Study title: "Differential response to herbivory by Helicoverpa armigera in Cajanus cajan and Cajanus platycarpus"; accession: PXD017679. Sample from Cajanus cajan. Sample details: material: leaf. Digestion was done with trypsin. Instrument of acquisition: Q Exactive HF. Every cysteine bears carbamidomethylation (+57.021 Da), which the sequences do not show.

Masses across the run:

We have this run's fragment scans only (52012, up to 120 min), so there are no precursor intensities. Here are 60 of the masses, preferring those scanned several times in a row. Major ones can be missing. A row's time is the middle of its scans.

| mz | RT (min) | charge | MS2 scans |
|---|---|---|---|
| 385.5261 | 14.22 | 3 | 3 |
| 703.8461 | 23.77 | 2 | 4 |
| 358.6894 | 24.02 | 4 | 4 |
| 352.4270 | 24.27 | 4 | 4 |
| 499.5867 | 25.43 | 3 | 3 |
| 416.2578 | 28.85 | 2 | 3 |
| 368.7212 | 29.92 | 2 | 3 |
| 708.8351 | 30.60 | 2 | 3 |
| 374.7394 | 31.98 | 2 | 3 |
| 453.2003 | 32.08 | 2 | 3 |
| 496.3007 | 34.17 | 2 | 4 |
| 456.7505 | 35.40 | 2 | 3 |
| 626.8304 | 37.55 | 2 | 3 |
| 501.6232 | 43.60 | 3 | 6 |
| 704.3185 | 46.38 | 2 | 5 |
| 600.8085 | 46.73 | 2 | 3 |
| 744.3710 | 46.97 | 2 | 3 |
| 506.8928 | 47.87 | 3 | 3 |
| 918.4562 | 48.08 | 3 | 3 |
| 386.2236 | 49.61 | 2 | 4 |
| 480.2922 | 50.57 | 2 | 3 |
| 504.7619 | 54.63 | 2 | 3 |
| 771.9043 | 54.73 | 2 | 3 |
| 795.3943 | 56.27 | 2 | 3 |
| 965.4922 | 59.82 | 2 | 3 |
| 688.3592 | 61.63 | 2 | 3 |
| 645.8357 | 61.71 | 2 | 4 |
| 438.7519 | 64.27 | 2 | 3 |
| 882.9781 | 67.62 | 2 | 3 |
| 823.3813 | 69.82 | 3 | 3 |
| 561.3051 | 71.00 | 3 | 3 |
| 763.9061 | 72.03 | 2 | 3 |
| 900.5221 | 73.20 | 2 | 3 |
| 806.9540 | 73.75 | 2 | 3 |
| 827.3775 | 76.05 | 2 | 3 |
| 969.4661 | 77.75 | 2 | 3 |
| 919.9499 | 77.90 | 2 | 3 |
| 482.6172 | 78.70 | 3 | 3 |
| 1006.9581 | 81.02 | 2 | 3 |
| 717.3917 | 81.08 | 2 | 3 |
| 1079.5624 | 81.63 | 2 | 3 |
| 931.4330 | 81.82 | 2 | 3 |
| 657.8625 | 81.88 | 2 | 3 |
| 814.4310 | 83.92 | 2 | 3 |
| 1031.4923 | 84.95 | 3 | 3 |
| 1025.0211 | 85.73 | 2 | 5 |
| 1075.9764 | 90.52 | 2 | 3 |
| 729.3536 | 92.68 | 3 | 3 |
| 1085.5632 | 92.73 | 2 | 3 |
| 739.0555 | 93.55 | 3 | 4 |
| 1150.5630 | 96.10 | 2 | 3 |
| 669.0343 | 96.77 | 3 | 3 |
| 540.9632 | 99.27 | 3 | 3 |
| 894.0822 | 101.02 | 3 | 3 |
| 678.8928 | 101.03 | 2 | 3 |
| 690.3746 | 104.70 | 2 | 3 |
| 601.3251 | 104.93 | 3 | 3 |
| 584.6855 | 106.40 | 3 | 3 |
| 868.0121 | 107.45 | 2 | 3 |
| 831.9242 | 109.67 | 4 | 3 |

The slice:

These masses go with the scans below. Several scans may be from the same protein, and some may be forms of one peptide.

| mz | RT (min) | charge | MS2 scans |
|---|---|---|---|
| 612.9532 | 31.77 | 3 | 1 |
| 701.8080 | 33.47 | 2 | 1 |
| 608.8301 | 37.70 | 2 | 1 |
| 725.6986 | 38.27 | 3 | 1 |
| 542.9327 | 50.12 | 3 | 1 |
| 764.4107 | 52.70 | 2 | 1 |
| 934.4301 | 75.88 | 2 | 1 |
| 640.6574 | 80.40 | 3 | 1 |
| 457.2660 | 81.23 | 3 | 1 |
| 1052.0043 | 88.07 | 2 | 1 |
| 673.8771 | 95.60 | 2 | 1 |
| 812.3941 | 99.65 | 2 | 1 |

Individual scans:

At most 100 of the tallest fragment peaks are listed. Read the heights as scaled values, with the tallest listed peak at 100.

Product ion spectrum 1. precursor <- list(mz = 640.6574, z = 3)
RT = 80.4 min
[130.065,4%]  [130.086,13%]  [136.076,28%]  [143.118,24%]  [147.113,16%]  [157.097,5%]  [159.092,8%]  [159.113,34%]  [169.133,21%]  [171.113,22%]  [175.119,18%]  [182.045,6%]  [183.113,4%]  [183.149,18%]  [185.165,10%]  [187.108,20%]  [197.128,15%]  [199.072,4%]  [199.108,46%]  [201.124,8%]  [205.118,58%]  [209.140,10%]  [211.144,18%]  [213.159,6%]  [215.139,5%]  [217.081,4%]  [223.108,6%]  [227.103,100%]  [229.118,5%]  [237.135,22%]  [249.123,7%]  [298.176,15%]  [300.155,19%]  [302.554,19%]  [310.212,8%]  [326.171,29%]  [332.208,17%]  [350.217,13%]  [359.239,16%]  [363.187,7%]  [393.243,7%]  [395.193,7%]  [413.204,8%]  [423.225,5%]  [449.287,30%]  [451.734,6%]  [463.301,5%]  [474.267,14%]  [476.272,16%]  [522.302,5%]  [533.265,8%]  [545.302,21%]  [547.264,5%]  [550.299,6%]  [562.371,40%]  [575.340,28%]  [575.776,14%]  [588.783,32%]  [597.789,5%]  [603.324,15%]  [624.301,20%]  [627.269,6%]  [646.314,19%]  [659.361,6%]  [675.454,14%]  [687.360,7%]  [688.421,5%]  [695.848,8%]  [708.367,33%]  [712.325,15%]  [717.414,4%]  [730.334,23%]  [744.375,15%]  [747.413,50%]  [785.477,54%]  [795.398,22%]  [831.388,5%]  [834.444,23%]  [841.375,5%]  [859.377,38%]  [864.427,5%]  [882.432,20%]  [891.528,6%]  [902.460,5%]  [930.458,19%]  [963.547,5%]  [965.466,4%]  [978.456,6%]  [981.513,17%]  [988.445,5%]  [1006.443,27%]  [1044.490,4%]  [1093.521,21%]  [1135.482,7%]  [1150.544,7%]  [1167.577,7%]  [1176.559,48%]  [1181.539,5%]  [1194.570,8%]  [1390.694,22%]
Candidates:
1. ESRLEDEFEPIVLSEK (0.99)
Identified fragments: 147.11 [y1]; 363.19 [y3]; 476.27 [y4]; 575.34 [y5]; 688.42 [y6]; 785.48 [y7]; 393.24 [y7++]; 217.08 [b2]; 730.33 [b6]; 859.38 [b7]; 1006.44 [b8]; 1135.48 [b9]; 130.09 [y1-NH3]; 199.07 [b2-H2O]; 712.33 [b6-H2O]; 841.38 [b7-H2O]; 988.45 [b8-H2O]; 831.39 [a7]; 978.46 [a8]

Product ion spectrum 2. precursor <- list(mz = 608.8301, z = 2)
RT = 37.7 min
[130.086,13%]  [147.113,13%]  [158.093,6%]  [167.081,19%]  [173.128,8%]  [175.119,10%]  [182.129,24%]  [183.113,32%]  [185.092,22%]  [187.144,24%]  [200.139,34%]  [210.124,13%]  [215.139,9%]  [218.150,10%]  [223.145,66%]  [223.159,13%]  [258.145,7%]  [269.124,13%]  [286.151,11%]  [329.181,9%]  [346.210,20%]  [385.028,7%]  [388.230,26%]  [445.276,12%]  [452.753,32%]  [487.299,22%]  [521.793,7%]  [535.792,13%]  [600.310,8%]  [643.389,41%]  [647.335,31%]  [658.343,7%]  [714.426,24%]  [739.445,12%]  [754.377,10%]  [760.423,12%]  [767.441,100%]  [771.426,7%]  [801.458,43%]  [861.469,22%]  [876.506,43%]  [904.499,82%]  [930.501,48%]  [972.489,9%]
Candidates:
1. QVQTLSDVQAK (0.99)
Identified fragments: 147.11 [y1]; 218.15 [y2]; 346.21 [y3]; 445.28 [y4]; 647.34 [y6]; 760.42 [y7]; 861.47 [y8]; 130.09 [y1-NH3]; 329.18 [y3-NH3]; 535.79 [y10-H2O++]; 210.12 [b2-H2O]; 754.38 [b7-H2O]; 200.14 [a2]; 600.31 [prec-NH3++]

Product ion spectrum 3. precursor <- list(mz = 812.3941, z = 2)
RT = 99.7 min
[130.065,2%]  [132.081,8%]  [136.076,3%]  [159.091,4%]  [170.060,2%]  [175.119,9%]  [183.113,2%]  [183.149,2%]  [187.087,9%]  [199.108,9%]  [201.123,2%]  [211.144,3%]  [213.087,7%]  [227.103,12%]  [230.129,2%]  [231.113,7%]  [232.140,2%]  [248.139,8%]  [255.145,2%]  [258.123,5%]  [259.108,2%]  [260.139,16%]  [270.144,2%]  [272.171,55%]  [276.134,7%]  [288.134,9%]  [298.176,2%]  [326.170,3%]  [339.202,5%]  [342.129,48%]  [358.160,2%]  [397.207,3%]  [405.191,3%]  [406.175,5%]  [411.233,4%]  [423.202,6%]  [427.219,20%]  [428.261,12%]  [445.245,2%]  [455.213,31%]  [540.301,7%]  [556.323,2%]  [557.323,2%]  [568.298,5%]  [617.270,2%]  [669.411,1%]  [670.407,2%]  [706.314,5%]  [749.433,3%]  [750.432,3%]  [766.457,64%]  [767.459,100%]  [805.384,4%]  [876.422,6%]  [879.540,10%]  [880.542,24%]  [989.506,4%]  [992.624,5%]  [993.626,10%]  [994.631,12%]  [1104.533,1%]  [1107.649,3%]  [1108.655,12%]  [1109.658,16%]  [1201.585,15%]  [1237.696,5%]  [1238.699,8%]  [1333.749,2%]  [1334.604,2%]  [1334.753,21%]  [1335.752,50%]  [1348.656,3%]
Candidates:
1. QFFPDIAVGFDDPR (0.99)
Identified fragments: 175.12 [y1]; 272.17 [y2]; 706.31 [y6]; 805.38 [y7]; 876.42 [y8]; 989.51 [y9]; 1104.53 [y10]; 1201.59 [y11]; 1348.66 [y12]; 276.13 [b2]; 423.20 [b3]; 255.15 [y2-NH3]; 258.12 [b2-H2O]; 259.11 [b2-NH3]; 405.19 [b3-H2O]; 406.18 [b3-NH3]; 617.27 [b5-H2O]; 1334.60 [b12-H2O]; 248.14 [a2]
Probably mixed in: TWPEDIIPLQPVGR [z=2] - 232.14 [y2]; 288.13 [b2]; 428.26 [y4]; 556.32 [y5]; 766.46 [y7]; 879.54 [y8]; 992.62 [y9]; 1107.65 [y10]; 1333.75 [y12]

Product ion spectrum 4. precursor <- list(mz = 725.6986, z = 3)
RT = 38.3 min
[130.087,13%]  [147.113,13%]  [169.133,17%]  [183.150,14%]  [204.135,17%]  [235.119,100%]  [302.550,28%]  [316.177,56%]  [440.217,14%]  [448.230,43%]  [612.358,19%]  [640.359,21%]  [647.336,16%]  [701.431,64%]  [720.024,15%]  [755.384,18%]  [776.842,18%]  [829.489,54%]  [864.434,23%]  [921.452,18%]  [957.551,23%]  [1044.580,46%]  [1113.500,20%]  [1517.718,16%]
Candidates:
1. HPVNPIDENDSQQSTRPLK (0.99)
Identified fragments: 147.11 [y1]; 701.43 [y6]; 829.49 [y7]; 957.55 [y8]; 1044.58 [y9]; 1517.72 [y13]; 864.43 [y15++]; 921.45 [y16++]; 235.12 [b2]; 448.23 [b4]; 130.09 [y1-NH3]; 316.18 [b3-H2O]; 640.36 [b6-H2O]; 755.38 [b7-H2O]; 1113.50 [b10-H2O]; 720.02 [prec-NH3+++]; 440.22 [internal NPID]

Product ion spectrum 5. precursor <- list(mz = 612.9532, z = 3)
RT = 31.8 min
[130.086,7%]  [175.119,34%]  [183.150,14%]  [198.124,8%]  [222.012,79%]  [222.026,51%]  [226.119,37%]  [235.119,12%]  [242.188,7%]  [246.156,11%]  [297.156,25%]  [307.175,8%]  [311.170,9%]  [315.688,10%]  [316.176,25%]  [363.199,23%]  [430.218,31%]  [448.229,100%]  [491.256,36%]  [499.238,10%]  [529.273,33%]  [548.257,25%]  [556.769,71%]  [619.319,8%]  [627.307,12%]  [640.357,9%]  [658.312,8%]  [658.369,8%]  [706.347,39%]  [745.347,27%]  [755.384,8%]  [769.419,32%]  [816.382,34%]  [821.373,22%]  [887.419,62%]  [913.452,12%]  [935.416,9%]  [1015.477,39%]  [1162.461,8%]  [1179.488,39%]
Compared with scan 4, this peptide measures about 338.24 Da lighter. Shared peaks include that scan's b2 and b4. Moved by the same mass: scan 4's y6 to 363.20 (y3 here), y7 to 491.26 (y4 here), y8 to 619.32 (y5 here), y9 to 706.35 (y6 here), y13 to 1179.49 (y10 here).
Candidates:
1. HPVNPIDENDSQQSTR (0.99)
Identified fragments: 175.12 [y1]; 363.20 [y3]; 491.26 [y4]; 619.32 [y5]; 706.35 [y6]; 821.37 [y7]; 935.42 [y8]; 1179.49 [y10]; 235.12 [b2]; 448.23 [b4]; 658.37 [b6]; 1162.46 [y10-NH3]; 316.18 [b3-H2O]; 430.22 [b4-H2O]; 640.36 [b6-H2O]; 755.38 [b7-H2O]; 311.17 [internal PVN]

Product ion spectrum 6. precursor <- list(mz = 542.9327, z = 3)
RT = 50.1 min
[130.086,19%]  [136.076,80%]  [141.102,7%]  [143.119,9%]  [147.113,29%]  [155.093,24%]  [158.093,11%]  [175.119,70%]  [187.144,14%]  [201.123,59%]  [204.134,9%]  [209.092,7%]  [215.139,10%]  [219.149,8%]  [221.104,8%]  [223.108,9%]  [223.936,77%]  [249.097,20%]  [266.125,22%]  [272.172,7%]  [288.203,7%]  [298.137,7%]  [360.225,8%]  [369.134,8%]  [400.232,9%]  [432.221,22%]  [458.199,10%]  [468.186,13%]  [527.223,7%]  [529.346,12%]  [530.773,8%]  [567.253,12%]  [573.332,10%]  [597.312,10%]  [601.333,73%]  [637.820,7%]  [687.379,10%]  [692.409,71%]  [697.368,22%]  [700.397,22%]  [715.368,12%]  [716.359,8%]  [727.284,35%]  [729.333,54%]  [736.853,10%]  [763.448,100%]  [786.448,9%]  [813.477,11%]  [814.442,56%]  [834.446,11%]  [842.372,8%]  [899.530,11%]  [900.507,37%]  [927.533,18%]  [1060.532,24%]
Candidates:
1. HQSDVCHAYQLLR (0.99)
Identified fragments: 175.12 [y1]; 288.20 [y2]; 529.35 [y4]; 692.41 [y5]; 763.45 [y6]; 900.51 [y7]; 1060.53 [y8]; 530.77 [y8++]; 637.82 [y10++]; 266.13 [b2]; 468.19 [b4]; 567.25 [b5]; 727.28 [b6]; 158.09 [y1-NH3]; 736.85 [y12-NH3++]; 249.10 [b2-NH3]; 369.13 [internal CHA]; 136.08 [immonium Y]
Probably mixed in: YSFNGGVNVK [z=2] - 147.11 [y1]; 360.23 [y3]; 573.33 [y6]; 687.38 [y7]; 834.45 [y8]

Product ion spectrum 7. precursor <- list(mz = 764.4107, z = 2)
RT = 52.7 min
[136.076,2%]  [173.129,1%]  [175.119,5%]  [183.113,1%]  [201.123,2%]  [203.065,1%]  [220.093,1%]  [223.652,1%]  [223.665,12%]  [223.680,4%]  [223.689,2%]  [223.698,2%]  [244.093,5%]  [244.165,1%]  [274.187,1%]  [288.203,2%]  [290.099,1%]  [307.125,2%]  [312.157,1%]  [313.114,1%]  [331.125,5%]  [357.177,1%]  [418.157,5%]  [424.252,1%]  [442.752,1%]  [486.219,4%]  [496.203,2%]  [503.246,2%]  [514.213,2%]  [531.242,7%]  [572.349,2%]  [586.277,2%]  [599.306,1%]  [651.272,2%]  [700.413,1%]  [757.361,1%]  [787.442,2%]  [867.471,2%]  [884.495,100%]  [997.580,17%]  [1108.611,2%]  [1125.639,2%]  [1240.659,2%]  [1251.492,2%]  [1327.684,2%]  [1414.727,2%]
Candidates:
1. ISSDQLPSQQGIVR (0.99)
Identified fragments: 175.12 [y1]; 274.19 [y2]; 572.35 [y5]; 700.41 [y6]; 787.44 [y7]; 884.50 [y8]; 442.75 [y8++]; 997.58 [y9]; 1125.64 [y10]; 1240.66 [y11]; 1414.73 [y13]; 201.12 [b2]; 531.24 [b5]; 867.47 [y8-NH3]; 1108.61 [y10-NH3]; 183.11 [b2-H2O]; 514.21 [b5-NH3]; 173.13 [a2]; 503.25 [a5]; 203.07 [internal SD]; 244.09 [internal DQ]; 290.10 [internal SSD]; 313.11 [internal SDQ-H2O]; 331.13 [internal SDQ]; 357.18 [internal DQL]; 418.16 [internal SSDQ]

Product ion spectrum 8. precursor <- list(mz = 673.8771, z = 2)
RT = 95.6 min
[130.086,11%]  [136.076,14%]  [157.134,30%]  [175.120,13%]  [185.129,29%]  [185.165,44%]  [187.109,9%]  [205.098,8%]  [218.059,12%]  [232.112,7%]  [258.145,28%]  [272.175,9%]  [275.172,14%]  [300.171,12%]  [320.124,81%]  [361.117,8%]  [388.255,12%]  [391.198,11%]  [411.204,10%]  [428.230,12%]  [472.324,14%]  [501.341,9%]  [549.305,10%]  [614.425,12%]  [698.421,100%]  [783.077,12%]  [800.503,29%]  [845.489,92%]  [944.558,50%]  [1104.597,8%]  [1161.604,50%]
Candidates:
1. FGDVQWLLIQK (0.99)
Identified fragments: 275.17 [y2]; 388.26 [y3]; 501.34 [y4]; 614.43 [y5]; 800.50 [y6]; 205.10 [b2]; 320.12 [b3]; 130.09 [y1-NH3]; 258.15 [y2-NH3]; 428.23 [internal QWL]

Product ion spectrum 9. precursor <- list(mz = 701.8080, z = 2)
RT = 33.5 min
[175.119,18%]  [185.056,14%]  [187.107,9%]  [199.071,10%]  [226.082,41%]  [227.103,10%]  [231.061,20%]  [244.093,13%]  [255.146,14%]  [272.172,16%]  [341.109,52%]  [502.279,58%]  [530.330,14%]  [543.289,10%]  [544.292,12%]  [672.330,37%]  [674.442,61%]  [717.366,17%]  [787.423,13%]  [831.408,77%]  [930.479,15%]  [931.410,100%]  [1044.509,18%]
Candidates:
1. ENDLGSDEEAAPR (0.99)
Identified fragments: 175.12 [y1]; 272.17 [y2]; 543.29 [y5]; 672.33 [y6]; 931.41 [y9]; 244.09 [b2]; 255.15 [y2-NH3]; 226.08 [b2-H2O]; 341.11 [b3-H2O]

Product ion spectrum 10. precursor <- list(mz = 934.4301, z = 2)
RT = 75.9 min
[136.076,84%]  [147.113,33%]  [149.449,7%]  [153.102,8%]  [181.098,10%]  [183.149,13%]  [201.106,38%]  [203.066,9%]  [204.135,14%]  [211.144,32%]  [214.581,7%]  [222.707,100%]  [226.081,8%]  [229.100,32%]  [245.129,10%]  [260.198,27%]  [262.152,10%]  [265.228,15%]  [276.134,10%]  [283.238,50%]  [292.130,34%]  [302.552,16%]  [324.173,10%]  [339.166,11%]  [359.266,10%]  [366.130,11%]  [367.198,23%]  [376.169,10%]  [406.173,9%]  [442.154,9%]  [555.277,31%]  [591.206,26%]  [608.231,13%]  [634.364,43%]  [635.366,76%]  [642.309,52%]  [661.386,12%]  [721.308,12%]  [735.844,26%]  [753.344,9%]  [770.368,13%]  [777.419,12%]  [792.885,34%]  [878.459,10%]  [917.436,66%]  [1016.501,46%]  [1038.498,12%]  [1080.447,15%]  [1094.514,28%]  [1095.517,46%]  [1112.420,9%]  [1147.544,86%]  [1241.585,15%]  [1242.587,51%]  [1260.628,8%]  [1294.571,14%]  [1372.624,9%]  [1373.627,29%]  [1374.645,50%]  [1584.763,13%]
Candidates:
1. SDYQNIMVFQSSTYGK (0.99)
Identified fragments: 147.11 [y1]; 204.14 [y2]; 367.20 [y3]; 555.28 [y5]; 642.31 [y6]; 770.37 [y7]; 917.44 [y8]; 1016.50 [y9]; 1147.54 [y10]; 1260.63 [y11]; 203.07 [b2]; 366.13 [b3]; 608.23 [b5]; 721.31 [b6]; 753.34 [y7-NH3]; 591.21 [b5-NH3]; 406.17 [internal YQN]; 136.08 [immonium Y]

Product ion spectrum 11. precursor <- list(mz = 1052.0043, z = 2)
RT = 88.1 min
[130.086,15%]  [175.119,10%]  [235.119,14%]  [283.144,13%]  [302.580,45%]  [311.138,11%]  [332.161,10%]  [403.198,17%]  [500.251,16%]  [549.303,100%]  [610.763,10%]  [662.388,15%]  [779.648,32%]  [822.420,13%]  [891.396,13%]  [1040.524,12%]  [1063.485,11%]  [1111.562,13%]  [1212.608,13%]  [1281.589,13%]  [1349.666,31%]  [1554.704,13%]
Candidates:
1. FYNSEIHTAAFCLPSFAK (0.90)
Identified fragments: 549.30 [y5]; 662.39 [y6]; 822.42 [y7]; 1040.52 [y9]; 1111.56 [y10]; 1212.61 [y11]; 1349.67 [y12]; 311.14 [b2]; 891.40 [b7]; 1063.49 [b9]; 1281.59 [b11]; 1554.70 [b13]; 130.09 [y1-NH3]; 283.14 [a2]; 332.16 [internal PSF]; 403.20 [internal PSFA]

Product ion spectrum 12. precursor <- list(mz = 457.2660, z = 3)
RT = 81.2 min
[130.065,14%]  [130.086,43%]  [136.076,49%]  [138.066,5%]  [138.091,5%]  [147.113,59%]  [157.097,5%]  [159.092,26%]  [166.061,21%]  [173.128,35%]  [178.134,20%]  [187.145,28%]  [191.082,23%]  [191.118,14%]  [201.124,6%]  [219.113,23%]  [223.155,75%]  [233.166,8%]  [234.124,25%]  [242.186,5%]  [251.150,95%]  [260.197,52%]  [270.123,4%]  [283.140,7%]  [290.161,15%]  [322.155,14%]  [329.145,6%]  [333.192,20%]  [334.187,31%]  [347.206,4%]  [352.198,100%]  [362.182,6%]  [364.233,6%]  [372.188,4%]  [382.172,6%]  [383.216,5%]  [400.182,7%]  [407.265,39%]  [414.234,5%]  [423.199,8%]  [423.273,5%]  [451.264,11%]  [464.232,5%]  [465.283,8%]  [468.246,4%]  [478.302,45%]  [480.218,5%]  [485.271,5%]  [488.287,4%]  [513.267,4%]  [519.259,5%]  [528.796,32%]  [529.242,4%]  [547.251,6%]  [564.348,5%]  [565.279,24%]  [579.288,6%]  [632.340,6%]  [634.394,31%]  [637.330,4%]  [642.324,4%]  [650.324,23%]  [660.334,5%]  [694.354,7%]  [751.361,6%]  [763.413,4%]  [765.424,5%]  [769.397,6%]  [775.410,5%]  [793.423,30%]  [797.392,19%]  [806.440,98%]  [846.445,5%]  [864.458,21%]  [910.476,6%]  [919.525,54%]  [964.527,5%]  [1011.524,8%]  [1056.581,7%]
Candidates:
1. VTLHIGDGVAFLK (0.99)
Identified fragments: 147.11 [y1]; 260.20 [y2]; 407.27 [y3]; 478.30 [y4]; 634.39 [y6]; 806.44 [y8]; 919.53 [y9]; 1056.58 [y10]; 528.80 [y10++]; 201.12 [b2]; 451.26 [b4]; 564.35 [b5]; 793.42 [b8]; 130.09 [y1-NH3]; 242.19 [y2-H2O]; 775.41 [b8-H2O]; 173.13 [a2]; 423.27 [a4]; 765.42 [a8]; 329.15 [internal GDGV]; 334.19 [internal TLH-H2O]; 352.20 [internal TLH]; 364.23 [internal LHI]; 423.20 [internal HIGD]; 465.28 [internal TLHI]

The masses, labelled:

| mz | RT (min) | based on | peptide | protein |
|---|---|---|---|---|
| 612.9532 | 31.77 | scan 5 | HPVNPIDENDSQQSTR | spermidine synthase (A0A151TGK5) |
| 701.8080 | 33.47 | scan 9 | ENDLGSDEEAAPR | Transcription elongation factor spt6 (A0A151TAP5) |
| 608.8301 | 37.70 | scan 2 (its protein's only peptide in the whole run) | QVQTLSDVQAK | Transcription factor bHLH122 family (A0A151SUI9) (rests on one peptide) |
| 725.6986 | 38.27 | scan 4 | HPVNPIDENDSQQSTRPLK | spermidine synthase (A0A151TGK5) |
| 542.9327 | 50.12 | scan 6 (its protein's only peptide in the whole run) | HQSDVCHAYQLLR | Vacuolar-processing enzyme (A0A151SVD2) (rests on one peptide) |
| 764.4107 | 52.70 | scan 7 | ISSDQLPSQQGIVR | Transcription elongation factor spt6 (A0A151TAP5) |
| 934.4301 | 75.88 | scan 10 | SDYQNIMVFQSSTYGK | a variant or close relative of spermidine synthase (A0A151TGK5) |
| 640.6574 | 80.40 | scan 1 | ESRLEDEFEPIVLSEK | Transcription elongation factor spt6 (A0A151TAP5) |
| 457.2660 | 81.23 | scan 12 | VTLHIGDGVAFLK | spermidine synthase (A0A151TGK5) |
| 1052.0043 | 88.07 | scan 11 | FYNSEIHTAAFCLPSFAK | spermidine synthase (A0A151TGK5) |
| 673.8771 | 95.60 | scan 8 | FGDVQWLLIQK | Transcription elongation factor spt6 (A0A151TAP5) |
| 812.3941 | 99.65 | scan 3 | QFFPDIAVGFDDPR | spermidine synthase (A0A151TGK5) |

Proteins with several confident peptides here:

- Scans 1, 7, 8 and 9: 4 peptides of Transcription elongation factor spt6 (KK1_018700, A0A151TAP5). These scans cover residues 247-262, 613-623, 721-733 and 854-867 of its 1644 residues.
- Scans 3, 4, 5, 10, 11 and 12: 6 peptides of spermidine synthase (KK1_012456, A0A151TGK5) or of its close relatives.